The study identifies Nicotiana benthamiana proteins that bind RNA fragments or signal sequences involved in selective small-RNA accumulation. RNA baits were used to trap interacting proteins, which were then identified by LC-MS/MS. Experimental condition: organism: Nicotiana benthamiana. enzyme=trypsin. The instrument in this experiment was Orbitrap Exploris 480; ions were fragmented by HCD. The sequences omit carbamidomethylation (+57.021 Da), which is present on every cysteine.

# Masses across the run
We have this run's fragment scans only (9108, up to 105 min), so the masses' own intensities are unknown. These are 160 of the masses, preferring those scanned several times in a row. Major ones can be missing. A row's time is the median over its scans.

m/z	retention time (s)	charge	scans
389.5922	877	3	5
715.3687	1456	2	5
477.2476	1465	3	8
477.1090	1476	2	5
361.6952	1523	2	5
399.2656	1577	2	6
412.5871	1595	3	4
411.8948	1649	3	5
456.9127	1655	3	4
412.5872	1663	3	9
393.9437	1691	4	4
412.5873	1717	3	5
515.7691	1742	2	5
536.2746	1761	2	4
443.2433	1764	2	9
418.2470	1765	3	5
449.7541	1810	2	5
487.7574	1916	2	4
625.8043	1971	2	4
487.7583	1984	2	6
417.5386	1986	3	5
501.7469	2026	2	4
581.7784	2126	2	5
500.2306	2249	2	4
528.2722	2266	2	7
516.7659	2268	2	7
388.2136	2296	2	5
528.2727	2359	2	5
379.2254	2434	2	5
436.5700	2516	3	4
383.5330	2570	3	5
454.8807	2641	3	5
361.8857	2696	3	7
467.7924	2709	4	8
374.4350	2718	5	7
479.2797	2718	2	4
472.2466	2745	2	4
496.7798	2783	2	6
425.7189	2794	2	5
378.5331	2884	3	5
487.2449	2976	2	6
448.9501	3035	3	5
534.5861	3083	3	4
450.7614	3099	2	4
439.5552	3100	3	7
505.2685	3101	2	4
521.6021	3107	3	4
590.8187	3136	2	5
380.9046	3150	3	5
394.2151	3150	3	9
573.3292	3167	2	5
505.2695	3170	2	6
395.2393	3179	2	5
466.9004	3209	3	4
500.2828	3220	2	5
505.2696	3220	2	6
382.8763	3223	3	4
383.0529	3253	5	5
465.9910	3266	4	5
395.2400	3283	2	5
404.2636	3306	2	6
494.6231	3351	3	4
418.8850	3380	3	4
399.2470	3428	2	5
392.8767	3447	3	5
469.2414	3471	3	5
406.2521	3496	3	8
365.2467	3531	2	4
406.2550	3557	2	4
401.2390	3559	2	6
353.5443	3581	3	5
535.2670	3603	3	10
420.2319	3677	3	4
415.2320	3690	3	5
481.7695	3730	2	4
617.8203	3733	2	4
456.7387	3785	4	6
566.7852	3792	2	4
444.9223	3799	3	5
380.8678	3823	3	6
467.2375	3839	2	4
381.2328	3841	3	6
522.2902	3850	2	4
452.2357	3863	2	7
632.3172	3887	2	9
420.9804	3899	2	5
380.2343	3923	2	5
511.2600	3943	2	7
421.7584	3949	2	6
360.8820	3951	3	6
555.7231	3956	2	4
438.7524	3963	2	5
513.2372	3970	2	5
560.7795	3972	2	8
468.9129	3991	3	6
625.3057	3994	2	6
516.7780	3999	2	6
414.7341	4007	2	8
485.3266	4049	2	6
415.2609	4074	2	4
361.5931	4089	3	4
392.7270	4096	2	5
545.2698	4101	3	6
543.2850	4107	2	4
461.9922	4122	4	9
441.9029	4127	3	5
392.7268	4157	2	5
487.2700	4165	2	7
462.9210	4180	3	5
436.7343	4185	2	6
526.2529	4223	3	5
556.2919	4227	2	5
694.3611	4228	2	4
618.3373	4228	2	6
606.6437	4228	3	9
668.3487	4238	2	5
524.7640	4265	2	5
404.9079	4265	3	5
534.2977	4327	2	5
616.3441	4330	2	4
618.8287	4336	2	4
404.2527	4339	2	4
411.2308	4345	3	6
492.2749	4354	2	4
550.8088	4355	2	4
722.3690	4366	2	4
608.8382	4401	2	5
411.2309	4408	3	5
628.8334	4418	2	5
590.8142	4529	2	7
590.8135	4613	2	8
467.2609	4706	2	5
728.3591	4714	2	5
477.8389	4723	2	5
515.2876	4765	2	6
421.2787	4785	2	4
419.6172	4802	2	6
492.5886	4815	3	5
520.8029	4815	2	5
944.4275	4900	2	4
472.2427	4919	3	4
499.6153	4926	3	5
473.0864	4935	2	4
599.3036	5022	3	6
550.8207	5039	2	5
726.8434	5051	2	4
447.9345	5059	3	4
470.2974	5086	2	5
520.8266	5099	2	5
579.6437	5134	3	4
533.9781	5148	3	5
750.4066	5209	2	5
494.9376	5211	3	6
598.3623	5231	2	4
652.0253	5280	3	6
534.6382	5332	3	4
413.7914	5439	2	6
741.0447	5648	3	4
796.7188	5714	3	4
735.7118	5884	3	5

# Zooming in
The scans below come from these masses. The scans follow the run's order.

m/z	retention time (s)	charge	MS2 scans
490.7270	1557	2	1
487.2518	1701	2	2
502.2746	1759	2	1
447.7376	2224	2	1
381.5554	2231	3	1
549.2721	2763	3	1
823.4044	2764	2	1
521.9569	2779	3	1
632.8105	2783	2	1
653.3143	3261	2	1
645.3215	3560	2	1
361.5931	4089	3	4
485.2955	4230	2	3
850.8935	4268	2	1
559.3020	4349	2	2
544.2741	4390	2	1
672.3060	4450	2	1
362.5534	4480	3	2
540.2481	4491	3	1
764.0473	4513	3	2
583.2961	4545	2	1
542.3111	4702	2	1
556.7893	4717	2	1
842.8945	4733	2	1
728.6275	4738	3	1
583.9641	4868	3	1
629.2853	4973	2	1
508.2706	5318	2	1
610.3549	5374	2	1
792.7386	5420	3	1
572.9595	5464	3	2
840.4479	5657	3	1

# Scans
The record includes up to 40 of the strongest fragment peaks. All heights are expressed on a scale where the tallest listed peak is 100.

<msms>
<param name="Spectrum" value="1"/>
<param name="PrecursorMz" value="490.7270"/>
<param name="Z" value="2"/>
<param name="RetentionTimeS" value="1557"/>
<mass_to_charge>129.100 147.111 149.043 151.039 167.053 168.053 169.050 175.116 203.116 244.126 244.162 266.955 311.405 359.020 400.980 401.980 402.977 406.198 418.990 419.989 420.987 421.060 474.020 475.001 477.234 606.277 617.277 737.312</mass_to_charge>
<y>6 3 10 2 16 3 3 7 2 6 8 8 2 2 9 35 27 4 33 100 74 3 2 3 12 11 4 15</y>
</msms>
ID: SGVMEAGSSR (0.90)
Peak assignments: 175.116 is y1; 244.126 is b3; 406.198 is y4; 477.234 is y5; 606.277 is y6; 737.312 is y7

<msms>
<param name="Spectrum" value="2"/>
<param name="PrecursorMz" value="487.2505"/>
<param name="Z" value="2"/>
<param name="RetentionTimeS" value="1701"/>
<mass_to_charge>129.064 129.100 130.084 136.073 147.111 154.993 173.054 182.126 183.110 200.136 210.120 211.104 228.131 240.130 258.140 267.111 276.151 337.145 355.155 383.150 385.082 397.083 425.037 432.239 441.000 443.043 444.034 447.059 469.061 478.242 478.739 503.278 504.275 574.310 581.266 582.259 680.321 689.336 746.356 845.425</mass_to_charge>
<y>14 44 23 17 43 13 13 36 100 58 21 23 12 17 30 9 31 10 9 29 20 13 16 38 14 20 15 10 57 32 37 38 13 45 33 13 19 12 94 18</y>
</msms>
ID: QVGDAAGVEK (0.99)
Peak assignments: 129.064 is internal AG; 129.100 is y1-H2O; 130.084 is y1-NH3; 147.111 is y1; 173.054 is internal GD; 200.136 is a2; 210.120 is b2-H2O; 211.104 is b2-NH3; 228.131 is b2; 258.140 is y2-H2O; 276.151 is y2; 383.150 is b4-NH3; 432.239 is y4; 478.242 is precursor-H2O^2+; 478.739 is precursor-H2O^2+ iso1; 503.278 is y5; 574.310 is y6; 581.266 is b7-H2O; 680.321 is b8-H2O; 689.336 is y7; 746.356 is y8; 845.425 is y9

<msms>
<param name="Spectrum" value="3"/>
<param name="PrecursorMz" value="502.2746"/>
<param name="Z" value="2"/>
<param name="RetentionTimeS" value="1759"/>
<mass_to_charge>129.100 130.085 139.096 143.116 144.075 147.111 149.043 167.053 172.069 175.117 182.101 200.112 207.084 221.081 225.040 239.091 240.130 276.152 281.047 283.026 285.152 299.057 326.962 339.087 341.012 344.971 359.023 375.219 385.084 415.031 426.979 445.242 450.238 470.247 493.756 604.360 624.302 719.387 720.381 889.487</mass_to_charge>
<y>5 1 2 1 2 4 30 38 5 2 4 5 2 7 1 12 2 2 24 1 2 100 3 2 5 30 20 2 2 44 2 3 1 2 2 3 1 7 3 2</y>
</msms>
ID: NGLDTKVEK (0.90)
Peak assignments: 129.100 is y1-H2O; 130.085 is y1-NH3; 144.075 is a2; 147.111 is y1; 172.069 is b2; 276.152 is y2; 285.152 is b3; 375.219 is y3; 493.756 is precursor-NH3^2+; 604.360 is y5; 719.387 is y6; 889.487 is y8

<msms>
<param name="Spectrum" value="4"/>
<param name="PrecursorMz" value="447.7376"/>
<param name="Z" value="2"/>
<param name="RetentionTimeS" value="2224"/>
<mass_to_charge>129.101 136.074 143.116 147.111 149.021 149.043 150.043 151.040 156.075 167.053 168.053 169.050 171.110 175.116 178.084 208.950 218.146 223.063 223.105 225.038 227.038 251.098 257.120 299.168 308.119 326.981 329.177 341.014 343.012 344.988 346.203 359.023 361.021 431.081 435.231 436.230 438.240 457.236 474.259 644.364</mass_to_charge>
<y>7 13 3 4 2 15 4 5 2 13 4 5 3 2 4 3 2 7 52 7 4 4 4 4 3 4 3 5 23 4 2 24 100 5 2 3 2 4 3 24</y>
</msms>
ID: SYGLQQAK (0.99)
Peak assignments: 129.101 is y1-H2O; 136.074 is Y immonium; 147.111 is y1; 218.146 is y2; 223.105 is a2; 251.098 is b2; 299.168 is internal GLQ; 308.119 is b3; 329.177 is y3-NH3; 346.203 is y3; 457.236 is y4-NH3; 474.259 is y4; 644.364 is y6

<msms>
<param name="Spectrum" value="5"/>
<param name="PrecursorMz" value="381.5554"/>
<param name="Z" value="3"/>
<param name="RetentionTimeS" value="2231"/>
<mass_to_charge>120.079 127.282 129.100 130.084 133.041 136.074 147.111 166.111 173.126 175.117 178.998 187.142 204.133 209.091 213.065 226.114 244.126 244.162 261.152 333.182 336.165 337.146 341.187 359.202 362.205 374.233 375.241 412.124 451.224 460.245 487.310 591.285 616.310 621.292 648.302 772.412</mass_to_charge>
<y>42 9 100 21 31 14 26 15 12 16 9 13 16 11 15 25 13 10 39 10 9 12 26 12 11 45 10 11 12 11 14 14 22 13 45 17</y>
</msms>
ID: unassigned

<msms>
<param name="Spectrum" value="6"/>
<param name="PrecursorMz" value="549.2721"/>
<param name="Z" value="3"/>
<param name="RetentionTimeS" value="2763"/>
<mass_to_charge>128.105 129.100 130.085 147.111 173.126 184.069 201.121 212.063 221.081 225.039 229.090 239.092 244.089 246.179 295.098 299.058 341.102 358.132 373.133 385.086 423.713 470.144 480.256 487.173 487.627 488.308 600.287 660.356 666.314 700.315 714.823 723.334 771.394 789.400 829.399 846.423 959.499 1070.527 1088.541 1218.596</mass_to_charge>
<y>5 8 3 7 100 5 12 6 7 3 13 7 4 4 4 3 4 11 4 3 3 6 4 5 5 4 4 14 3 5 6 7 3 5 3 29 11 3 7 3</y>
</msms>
ID: SINNEELGEGDNKVK (0.99)
Peak assignments: 129.100 is y1-H2O; 130.085 is y1-NH3; 147.111 is y1; 173.126 is a2; 201.121 is b2; 229.090 is internal NN; 244.089 is internal NE; 246.179 is y2; 358.132 is internal NNE; 373.133 is internal NEE; 423.713 is y8^2+; 480.256 is y9^2+; 487.173 is internal NNEE; 488.308 is y4; 600.287 is y11-H2O^2+; 660.356 is y6; 666.314 is y12^2+; 714.823 is y13-NH3^2+; 723.334 is y13^2+; 771.394 is y7-H2O; 789.400 is y7; 829.399 is y8-NH3; 846.423 is y8; 959.499 is y9; 1070.527 is y10-H2O; 1088.541 is y10

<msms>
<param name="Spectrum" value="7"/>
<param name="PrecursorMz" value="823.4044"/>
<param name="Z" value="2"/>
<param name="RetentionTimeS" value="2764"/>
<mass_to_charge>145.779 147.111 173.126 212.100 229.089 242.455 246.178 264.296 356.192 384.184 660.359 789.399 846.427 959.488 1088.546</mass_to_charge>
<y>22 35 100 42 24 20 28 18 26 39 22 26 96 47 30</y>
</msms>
Same neutral mass as scan 6, in a different charge state and at about the same time. Shared peaks include that scan's y1, y2, y6, y7, y8 and y10.
ID: SINNEELGEGDNKVK (0.90)
Peak assignments: 147.111 is y1; 173.126 is a2; 229.089 is internal NN; 246.178 is y2; 660.359 is y6; 789.399 is y7; 846.427 is y8; 1088.546 is y10

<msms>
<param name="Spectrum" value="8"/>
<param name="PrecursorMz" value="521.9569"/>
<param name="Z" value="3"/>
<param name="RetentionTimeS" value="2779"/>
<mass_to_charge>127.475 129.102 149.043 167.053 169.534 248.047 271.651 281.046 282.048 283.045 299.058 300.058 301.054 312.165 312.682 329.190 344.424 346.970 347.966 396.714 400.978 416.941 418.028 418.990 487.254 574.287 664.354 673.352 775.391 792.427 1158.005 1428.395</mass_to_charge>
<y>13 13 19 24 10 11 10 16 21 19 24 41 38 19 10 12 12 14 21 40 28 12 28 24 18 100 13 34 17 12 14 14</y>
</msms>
ID: KLEHGVQVVSGTPGR (0.90)
Peak assignments: 312.165 is y3-NH3; 329.190 is y3; 396.714 is b7^2+; 487.254 is y5; 574.287 is y6; 673.352 is y7; 775.391 is b7-NH3; 792.427 is b7

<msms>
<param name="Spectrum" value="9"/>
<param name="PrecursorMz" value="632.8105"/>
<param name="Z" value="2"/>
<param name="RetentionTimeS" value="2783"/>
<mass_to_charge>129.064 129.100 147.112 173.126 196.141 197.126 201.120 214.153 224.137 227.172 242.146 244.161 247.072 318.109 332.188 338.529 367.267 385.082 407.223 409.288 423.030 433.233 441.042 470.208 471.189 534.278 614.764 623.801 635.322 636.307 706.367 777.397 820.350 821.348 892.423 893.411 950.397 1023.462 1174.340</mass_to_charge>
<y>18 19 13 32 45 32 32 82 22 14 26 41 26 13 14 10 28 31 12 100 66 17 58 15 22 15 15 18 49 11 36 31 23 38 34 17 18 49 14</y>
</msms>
ID: QIMDAATTTNAK (0.99)
Peak assignments: 129.100 is y1-H2O; 147.112 is y1; 201.120 is y2-NH3; 214.153 is a2; 224.137 is b2-H2O; 242.146 is b2; 318.109 is internal MDA; 332.188 is y3; 433.233 is y4; 471.189 is b4-NH3; 534.278 is y5; 623.801 is precursor-H2O^2+; 635.322 is y6; 706.367 is y7; 777.397 is y8; 892.423 is y9; 1023.462 is y10

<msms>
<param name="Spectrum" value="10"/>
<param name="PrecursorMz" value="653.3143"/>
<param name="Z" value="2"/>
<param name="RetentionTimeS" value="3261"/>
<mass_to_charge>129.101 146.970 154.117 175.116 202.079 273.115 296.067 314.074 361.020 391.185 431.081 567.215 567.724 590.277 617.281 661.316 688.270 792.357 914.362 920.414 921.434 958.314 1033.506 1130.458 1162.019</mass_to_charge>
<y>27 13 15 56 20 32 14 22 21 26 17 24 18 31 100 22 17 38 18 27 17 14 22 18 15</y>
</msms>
ID: NSALQMASAEQR (0.99)
Peak assignments: 175.116 is y1; 202.079 is b2; 273.115 is b3; 590.277 is y5; 661.316 is y6; 792.357 is y7; 920.414 is y8

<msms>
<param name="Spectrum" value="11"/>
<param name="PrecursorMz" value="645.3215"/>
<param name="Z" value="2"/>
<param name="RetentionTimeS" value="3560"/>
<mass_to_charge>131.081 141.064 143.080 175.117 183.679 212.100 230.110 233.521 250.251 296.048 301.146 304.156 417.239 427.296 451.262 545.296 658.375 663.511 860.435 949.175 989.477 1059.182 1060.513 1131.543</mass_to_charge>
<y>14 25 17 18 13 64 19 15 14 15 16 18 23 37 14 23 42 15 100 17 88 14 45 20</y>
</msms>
ID: GTAAESDLQLER (0.99)
Peak assignments: 131.081 is a2; 141.064 is b2-H2O; 143.080 is internal AA; 175.117 is y1; 212.100 is b3-H2O; 230.110 is b3; 301.146 is b4; 304.156 is y2; 417.239 is y3; 545.296 is y4; 658.375 is y5; 860.435 is y7; 989.477 is y8; 1060.513 is y9; 1131.543 is y10

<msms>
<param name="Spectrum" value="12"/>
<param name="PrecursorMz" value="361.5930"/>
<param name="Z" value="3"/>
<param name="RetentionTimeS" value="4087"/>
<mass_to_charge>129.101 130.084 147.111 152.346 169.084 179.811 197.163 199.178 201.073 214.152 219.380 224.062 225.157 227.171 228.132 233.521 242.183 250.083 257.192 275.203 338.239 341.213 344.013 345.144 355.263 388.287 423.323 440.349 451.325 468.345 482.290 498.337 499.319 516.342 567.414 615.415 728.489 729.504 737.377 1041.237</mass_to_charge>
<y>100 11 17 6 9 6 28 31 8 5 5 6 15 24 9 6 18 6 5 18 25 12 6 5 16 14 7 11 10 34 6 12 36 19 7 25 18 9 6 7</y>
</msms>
ID: KLLLVQLKK (0.99)
Peak assignments: 129.101 is y1-H2O; 130.084 is y1-NH3; 147.111 is y1; 199.178 is internal LL-CO; 225.157 is b2-NH3; 227.171 is internal LL; 228.132 is internal VQ; 242.183 is b2; 257.192 is y2-H2O; 275.203 is y2; 338.239 is b3-NH3; 341.213 is internal LVQ; 355.263 is b3; 388.287 is y3; 451.325 is b4-NH3; 468.345 is b4; 499.319 is y4-NH3; 516.342 is y4; 567.414 is b5; 615.415 is y5; 728.489 is y6

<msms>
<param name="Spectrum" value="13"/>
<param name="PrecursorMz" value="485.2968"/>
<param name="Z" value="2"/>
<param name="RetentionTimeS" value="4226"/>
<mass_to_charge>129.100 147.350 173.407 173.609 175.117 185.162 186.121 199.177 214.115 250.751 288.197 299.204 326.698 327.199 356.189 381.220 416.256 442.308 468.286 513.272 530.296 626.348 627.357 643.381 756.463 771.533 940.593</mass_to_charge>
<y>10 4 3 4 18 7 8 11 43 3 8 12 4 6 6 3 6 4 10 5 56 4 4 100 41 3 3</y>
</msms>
ID: GGVIINQIR (0.99)
Peak assignments: 175.117 is y1; 186.121 is a3; 214.115 is b3; 288.197 is y2; 299.204 is a4; 327.199 is b4; 356.189 is internal INQ; 416.256 is y3; 513.272 is y4-NH3; 530.296 is y4; 626.348 is y5-NH3; 643.381 is y5; 756.463 is y6

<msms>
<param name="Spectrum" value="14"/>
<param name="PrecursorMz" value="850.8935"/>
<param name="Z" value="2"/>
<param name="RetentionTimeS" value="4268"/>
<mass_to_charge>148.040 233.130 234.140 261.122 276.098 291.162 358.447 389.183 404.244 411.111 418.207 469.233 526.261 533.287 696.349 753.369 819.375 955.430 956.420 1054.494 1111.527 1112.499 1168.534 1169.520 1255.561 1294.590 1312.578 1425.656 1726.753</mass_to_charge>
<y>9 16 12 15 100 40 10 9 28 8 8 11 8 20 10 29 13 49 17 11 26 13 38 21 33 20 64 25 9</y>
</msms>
ID: GAM(ox)LGSGGVSDGYEIGSK (0.99)
Peak assignments: 233.130 is internal M(ox)L-CO; 234.140 is y2; 261.122 is internal M(ox)L; 276.098 is b3; 291.162 is y3; 389.183 is b4; 404.244 is y4; 469.233 is b6-CH4SO; 533.287 is y5; 696.349 is y6; 753.369 is y7; 955.430 is y9; 1054.494 is y10; 1111.527 is y11; 1168.534 is y12; 1255.561 is y13; 1294.590 is y14-H2O; 1312.578 is y14; 1425.656 is y15

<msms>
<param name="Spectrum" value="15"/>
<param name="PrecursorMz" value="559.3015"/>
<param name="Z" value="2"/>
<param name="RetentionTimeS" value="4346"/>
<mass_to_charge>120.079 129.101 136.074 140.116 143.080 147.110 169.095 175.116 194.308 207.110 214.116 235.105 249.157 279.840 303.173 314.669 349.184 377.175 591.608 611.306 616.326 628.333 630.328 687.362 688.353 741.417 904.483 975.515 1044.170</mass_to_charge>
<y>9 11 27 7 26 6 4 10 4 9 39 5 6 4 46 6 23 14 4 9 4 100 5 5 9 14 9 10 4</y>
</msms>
ID: AAAYIPLDQR (0.99)
Peak assignments: 136.074 is Y immonium; 143.080 is b2; 175.116 is y1; 207.110 is internal AY-CO; 214.116 is b3; 235.105 is internal AY; 303.173 is y2; 314.669 is y5^2+; 349.184 is a4; 377.175 is b4; 611.306 is y5-NH3; 628.333 is y5; 741.417 is y6; 904.483 is y7; 975.515 is y8

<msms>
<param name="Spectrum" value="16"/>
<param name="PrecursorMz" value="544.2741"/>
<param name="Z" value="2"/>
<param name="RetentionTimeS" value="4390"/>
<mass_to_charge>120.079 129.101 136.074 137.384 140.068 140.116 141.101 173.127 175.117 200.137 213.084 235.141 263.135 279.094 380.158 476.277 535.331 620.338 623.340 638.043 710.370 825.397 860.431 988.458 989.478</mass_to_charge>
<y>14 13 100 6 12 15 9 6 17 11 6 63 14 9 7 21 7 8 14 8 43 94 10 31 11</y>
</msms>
ID: VYDSFTISR (0.99)
Peak assignments: 120.079 is F immonium; 136.074 is Y immonium; 175.117 is y1; 235.141 is a2; 263.135 is b2; 279.094 is internal YD; 476.277 is y4; 623.340 is y5; 710.370 is y6; 825.397 is y7; 988.458 is y8

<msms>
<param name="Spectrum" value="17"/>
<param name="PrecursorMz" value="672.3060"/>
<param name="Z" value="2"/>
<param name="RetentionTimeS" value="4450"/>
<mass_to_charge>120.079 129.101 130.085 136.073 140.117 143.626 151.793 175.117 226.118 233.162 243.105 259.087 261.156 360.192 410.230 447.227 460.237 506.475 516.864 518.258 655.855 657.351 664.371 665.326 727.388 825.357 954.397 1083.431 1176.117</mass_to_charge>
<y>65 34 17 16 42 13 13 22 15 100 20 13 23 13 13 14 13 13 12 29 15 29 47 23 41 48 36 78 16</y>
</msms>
ID: FIEECFASANR (0.99)
Peak assignments: 120.079 is F immonium; 175.117 is y1; 233.162 is a2; 259.087 is internal EE; 261.156 is b2; 360.192 is y3; 447.227 is y4; 518.258 is y5; 665.326 is y6; 825.357 is y7; 954.397 is y8; 1083.431 is y9

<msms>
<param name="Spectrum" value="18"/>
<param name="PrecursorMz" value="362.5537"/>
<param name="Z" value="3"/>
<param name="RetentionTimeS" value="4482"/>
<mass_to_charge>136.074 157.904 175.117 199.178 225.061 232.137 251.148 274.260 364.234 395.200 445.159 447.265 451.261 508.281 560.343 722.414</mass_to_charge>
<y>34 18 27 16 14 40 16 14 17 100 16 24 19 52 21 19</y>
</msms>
ID: LLHTILYGR (0.99)
Peak assignments: 136.074 is Y immonium; 175.117 is y1; 199.178 is a2; 232.137 is y2; 251.148 is internal LH; 364.234 is b3; 395.200 is y3; 447.265 is b4-H2O; 508.281 is y4; 560.343 is b5-H2O; 722.414 is y6

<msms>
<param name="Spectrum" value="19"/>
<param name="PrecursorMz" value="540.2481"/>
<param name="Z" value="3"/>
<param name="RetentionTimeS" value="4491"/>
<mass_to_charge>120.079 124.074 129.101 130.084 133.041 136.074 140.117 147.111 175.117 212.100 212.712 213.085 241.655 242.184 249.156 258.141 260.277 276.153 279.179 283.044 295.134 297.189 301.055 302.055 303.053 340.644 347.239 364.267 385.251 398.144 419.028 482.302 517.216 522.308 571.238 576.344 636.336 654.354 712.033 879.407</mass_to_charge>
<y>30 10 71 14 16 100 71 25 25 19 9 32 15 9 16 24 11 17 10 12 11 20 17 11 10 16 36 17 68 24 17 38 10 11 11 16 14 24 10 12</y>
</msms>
ID: MEHFYEGADGPPLR (0.90)
Peak assignments: 120.079 is F immonium; 136.074 is Y immonium; 175.117 is y1; 241.655 is y4^2+; 385.251 is y3; 398.144 is b3; 482.302 is y4; 636.336 is y6-H2O; 654.354 is y6

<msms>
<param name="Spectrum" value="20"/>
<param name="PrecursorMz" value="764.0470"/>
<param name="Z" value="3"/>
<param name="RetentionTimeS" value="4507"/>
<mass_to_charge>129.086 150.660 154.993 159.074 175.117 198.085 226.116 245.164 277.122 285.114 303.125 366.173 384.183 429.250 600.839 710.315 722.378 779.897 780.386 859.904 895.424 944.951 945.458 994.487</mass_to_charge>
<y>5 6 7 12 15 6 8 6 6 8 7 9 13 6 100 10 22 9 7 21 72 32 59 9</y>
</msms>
ID: GTGSVVACDQDPNTRYPVVVR (0.90)
Peak assignments: 159.074 is b2; 175.117 is y1; 198.085 is b3-H2O; 285.114 is b4-H2O; 303.125 is b4; 384.183 is b5-H2O; 600.839 is y10^2+; 722.378 is y12^2+; 779.897 is y13^2+; 859.904 is y14^2+; 895.424 is y15^2+; 944.951 is y16^2+; 945.458 is y16^2+ iso1; 994.487 is y17^2+

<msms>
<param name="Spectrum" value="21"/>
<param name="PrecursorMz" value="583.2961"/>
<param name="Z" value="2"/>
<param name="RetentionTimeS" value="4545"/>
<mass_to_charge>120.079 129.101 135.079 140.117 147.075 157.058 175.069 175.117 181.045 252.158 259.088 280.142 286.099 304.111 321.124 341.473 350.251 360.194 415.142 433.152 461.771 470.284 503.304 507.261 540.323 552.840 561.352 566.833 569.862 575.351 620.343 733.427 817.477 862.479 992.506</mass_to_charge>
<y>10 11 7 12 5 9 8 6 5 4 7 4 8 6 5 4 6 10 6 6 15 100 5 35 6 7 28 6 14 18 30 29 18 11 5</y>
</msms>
ID: SSEELIFQGR (0.99)
Peak assignments: 120.079 is F immonium; 147.075 is a2; 157.058 is b2-H2O; 175.069 is b2; 175.117 is y1; 286.099 is b3-H2O; 304.111 is b3; 360.194 is y3; 415.142 is b4-H2O; 433.152 is b4; 507.261 is y4; 620.343 is y5; 733.427 is y6

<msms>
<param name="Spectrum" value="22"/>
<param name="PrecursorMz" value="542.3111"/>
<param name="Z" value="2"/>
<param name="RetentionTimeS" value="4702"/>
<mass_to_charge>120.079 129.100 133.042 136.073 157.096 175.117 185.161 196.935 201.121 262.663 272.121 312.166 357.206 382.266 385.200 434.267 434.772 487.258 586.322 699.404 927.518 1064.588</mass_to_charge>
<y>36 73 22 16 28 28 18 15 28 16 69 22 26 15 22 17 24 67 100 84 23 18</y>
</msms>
ID: GVDIIVGTPGR (0.99)
Peak assignments: 129.100 is a2; 157.096 is b2; 175.117 is y1; 272.121 is b3; 312.166 is y3-NH3; 357.206 is a4; 385.200 is b4; 487.258 is y5; 586.322 is y6; 699.404 is y7; 927.518 is y9

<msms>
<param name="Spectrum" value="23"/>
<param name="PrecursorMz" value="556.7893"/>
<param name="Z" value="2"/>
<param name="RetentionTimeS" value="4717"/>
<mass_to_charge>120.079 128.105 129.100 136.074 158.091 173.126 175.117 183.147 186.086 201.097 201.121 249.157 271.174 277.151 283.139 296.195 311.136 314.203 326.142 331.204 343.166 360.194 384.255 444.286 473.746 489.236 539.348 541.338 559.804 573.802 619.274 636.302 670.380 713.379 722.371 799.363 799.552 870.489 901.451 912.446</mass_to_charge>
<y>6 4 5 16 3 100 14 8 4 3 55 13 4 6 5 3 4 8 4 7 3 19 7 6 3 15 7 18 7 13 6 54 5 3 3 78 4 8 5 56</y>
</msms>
ID: SIIYFEGQR (0.95)
Peak assignments: 120.079 is F immonium; 136.074 is Y immonium; 158.091 is y1-NH3; 173.126 is a2; 175.117 is y1; 186.086 is internal GQ; 201.121 is b2; 249.157 is internal IY-CO; 277.151 is internal IY; 283.139 is internal YF-CO; 296.195 is b3-H2O; 311.136 is internal YF; 314.203 is b3; 343.166 is y3-NH3; 360.194 is y3; 489.236 is y4; 619.274 is y5-NH3; 636.302 is y5; 799.363 is y6; 912.446 is y7

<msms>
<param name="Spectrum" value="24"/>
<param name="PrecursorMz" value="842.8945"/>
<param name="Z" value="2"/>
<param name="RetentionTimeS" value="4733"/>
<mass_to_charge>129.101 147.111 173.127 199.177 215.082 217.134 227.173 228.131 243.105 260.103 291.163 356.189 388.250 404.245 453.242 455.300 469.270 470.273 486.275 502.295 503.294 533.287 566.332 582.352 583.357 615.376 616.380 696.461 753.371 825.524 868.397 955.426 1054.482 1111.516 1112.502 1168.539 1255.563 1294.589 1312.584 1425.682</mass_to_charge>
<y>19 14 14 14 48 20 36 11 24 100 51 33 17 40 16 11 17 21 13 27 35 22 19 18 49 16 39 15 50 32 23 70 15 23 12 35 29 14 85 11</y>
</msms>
Relative to scan 14, the neutral mass is about 16.00 Da lighter. Shared peaks include scan 14's y7, y9, y10, y11, y12, y13, y14 and y15. Shifted by that mass: scan 14's b3 to 260.103.
ID: GAMLGSGGVSDGYEIGSK (0.99)
Peak assignments: 129.101 is y1-H2O; 147.111 is y1; 260.103 is b3; 291.163 is y3; 404.245 is y4; 533.287 is y5; 753.371 is y7; 868.397 is y8; 955.426 is y9; 1054.482 is y10; 1111.516 is y11; 1168.539 is y12; 1255.563 is y13; 1294.589 is y14-H2O; 1312.584 is y14; 1425.682 is y15

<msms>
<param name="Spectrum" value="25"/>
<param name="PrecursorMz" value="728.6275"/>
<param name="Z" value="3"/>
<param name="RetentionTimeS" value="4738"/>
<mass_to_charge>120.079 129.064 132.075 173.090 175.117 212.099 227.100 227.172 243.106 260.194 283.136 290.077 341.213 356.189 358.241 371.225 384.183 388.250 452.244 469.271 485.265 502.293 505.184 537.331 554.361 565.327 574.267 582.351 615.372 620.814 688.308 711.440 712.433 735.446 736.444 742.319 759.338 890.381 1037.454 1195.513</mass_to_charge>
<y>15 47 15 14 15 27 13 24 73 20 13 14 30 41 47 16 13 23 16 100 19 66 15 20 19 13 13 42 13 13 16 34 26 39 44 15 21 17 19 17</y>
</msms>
ID: ECPNAECGAGTFMANHFDR (0.90)
Peak assignments: 120.079 is F immonium; 175.117 is y1; 290.077 is b2; 574.267 is y4; 688.308 is y5; 759.338 is y6; 890.381 is y7; 1037.454 is y8; 1195.513 is y10

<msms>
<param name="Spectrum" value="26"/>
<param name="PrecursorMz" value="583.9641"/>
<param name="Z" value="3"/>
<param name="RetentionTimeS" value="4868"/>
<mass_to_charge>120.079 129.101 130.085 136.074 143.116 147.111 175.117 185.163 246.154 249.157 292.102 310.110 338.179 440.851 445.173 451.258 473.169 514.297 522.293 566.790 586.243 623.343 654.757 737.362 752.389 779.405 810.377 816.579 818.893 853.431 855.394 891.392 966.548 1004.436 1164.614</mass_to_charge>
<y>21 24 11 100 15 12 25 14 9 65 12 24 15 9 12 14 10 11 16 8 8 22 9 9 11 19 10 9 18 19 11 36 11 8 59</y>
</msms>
ID: LYGDHPTLTETALYR (0.99)
Peak assignments: 136.074 is Y immonium; 175.117 is y1; 249.157 is a2; 310.110 is internal GDH; 338.179 is y2; 451.258 is y3; 473.169 is internal YGDH; 522.293 is y4; 623.343 is y5; 737.362 is y13^2+; 752.389 is y6; 810.377 is y14-NH3^2+; 818.893 is y14^2+; 853.431 is y7; 1164.614 is y10

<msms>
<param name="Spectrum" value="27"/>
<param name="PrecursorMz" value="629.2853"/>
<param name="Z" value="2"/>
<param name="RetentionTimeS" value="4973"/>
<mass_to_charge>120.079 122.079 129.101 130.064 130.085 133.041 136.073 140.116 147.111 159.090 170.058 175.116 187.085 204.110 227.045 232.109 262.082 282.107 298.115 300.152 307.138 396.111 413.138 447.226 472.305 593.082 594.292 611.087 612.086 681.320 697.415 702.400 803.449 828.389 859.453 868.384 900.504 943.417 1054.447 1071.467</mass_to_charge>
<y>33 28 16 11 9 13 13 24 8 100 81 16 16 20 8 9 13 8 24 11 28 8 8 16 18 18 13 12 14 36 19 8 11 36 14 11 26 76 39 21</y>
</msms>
ID: WQDFSFSQGR (0.99)
Peak assignments: 120.079 is F immonium; 159.090 is W immonium; 175.116 is y1; 298.115 is b2-NH3; 413.138 is b3-NH3; 447.226 is y4; 594.292 is y5; 681.320 is y6; 828.389 is y7; 943.417 is y8; 1054.447 is y9-NH3; 1071.467 is y9

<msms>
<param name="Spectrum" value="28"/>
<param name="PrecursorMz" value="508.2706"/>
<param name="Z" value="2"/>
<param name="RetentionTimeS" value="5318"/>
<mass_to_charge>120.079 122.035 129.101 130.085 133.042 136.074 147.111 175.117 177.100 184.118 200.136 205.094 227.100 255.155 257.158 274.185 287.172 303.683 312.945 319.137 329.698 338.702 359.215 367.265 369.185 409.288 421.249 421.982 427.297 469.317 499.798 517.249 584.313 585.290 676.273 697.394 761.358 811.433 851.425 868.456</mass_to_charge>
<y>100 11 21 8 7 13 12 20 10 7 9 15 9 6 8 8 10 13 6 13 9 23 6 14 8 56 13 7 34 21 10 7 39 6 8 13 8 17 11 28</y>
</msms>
ID: FGNIYFVR (0.99)
Peak assignments: 120.079 is F immonium; 136.074 is Y immonium; 175.117 is y1; 177.100 is a2; 205.094 is b2; 257.158 is y2-NH3; 274.185 is y2; 319.137 is b3; 421.249 is y3; 584.313 is y4; 697.394 is y5; 811.433 is y6; 851.425 is y7-NH3; 868.456 is y7

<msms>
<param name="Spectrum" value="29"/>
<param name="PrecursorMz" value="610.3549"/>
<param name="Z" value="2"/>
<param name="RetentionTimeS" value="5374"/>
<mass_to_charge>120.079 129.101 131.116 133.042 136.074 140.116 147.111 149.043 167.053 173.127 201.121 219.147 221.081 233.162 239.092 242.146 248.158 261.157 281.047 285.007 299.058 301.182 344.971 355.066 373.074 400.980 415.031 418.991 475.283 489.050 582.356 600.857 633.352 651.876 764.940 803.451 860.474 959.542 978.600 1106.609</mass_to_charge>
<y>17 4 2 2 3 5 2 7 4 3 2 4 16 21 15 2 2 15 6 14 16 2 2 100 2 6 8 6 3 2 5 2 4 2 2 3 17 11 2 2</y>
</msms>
ID: IFVGGLSANLTK (0.99)
Peak assignments: 120.079 is F immonium; 129.101 is y1-H2O; 147.111 is y1; 233.162 is a2; 248.158 is y2; 261.157 is b2; 475.283 is y4; 633.352 is y6; 803.451 is y8; 860.474 is y9; 959.542 is y10; 1106.609 is y11

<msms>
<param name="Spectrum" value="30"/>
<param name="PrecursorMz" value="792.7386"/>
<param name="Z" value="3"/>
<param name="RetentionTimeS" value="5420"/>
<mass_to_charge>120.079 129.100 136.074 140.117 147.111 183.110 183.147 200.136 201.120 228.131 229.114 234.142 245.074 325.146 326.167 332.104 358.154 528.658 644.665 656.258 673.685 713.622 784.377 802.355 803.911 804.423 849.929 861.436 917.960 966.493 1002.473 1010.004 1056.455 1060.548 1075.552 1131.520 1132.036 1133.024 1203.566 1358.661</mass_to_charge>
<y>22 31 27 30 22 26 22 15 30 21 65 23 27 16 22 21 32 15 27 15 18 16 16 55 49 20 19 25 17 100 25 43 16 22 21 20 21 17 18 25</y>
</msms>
ID: IDESPLDGKVFDREGLEELSK (0.90)
Peak assignments: 120.079 is F immonium; 129.100 is y1-H2O; 147.111 is y1; 201.120 is a2; 229.114 is b2; 234.142 is y2; 245.074 is internal DE; 326.167 is internal PLD; 332.104 is internal DES; 358.154 is b3; 803.911 is y14^2+; 861.436 is y15^2+; 917.960 is y16^2+; 966.493 is y17^2+; 1010.004 is y18^2+; 1060.548 is y9; 1132.036 is y20^2+

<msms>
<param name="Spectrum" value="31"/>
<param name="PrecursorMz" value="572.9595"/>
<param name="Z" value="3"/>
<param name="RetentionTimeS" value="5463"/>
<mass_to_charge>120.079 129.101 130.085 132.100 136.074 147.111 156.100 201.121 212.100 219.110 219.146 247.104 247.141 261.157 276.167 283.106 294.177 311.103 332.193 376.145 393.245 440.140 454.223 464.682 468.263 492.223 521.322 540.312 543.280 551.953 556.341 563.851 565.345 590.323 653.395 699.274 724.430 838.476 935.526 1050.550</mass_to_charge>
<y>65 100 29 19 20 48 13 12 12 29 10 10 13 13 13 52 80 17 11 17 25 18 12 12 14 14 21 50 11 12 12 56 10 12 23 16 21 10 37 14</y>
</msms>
ID: M(ox)YEVKDPNAIFVFK (0.99)
Peak assignments: 120.079 is F immonium; 129.101 is y1-H2O; 130.085 is y1-NH3; 136.074 is Y immonium; 147.111 is y1; 212.100 is internal PN; 219.146 is internal FV-CO; 247.104 is b2-CH4SO; 247.141 is internal FV; 261.157 is internal IF; 276.167 is y2-H2O; 283.106 is a2; 294.177 is y2; 311.103 is b2; 332.193 is internal AIF; 376.145 is b3-CH4SO; 393.245 is y3; 440.140 is b3; 468.263 is y8^2+; 540.312 is y4; 653.395 is y5; 724.430 is y6; 838.476 is y7; 935.526 is y8; 1050.550 is y9

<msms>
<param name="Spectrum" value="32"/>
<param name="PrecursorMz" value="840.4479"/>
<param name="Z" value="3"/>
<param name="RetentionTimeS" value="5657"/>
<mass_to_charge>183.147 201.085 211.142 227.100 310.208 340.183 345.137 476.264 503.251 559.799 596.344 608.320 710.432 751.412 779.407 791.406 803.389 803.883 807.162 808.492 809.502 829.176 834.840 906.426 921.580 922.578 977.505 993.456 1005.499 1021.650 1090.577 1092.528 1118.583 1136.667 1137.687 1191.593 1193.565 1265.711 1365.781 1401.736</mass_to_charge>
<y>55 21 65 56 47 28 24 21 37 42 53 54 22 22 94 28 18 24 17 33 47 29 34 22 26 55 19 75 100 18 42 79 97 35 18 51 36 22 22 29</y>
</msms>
ID: GHRIESVPELPLVVSDSVESIEK (0.90)
Peak assignments: 183.147 is internal LP-CO; 211.142 is internal LP; 227.100 is internal PE; 310.208 is internal PLV; 340.183 is internal PEL; 476.264 is y4; 503.251 is b9^2+; 559.799 is b10^2+; 608.320 is b11^2+; 751.412 is a7; 779.407 is b7; 791.406 is y7; 906.426 is y8; 977.505 is a9; 993.456 is y9; 1005.499 is b9; 1092.528 is y10; 1118.583 is b10; 1191.593 is y11; 1401.736 is y13

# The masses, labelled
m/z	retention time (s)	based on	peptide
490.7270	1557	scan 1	SGVMEAGSSR
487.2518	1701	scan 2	QVGDAAGVEK
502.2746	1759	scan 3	NGLDTKVEK
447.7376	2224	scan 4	SYGLQQAK
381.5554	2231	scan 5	no label
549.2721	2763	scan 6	SINNEELGEGDNKVK
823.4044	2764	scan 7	SINNEELGEGDNKVK
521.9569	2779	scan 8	KLEHGVQVVSGTPGR
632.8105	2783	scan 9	QIMDAATTTNAK
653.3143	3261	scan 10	NSALQMASAEQR
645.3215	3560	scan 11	GTAAESDLQLER
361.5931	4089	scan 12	KLLLVQLKK
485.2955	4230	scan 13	GGVIINQIR
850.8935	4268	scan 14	GAM(ox)LGSGGVSDGYEIGSK
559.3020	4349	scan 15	AAAYIPLDQR
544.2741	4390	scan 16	VYDSFTISR
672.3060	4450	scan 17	FIEECFASANR
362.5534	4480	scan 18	LLHTILYGR
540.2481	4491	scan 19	MEHFYEGADGPPLR
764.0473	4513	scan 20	GTGSVVACDQDPNTRYPVVVR
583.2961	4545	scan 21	SSEELIFQGR
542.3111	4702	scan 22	GVDIIVGTPGR
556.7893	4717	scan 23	SIIYFEGQR
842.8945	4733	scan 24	GAMLGSGGVSDGYEIGSK
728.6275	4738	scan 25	ECPNAECGAGTFMANHFDR
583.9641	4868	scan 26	LYGDHPTLTETALYR
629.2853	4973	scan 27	WQDFSFSQGR
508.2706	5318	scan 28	FGNIYFVR
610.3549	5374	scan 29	IFVGGLSANLTK
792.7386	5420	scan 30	IDESPLDGKVFDREGLEELSK
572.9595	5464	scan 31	M(ox)YEVKDPNAIFVFK
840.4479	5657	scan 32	GHRIESVPELPLVVSDSVESIEK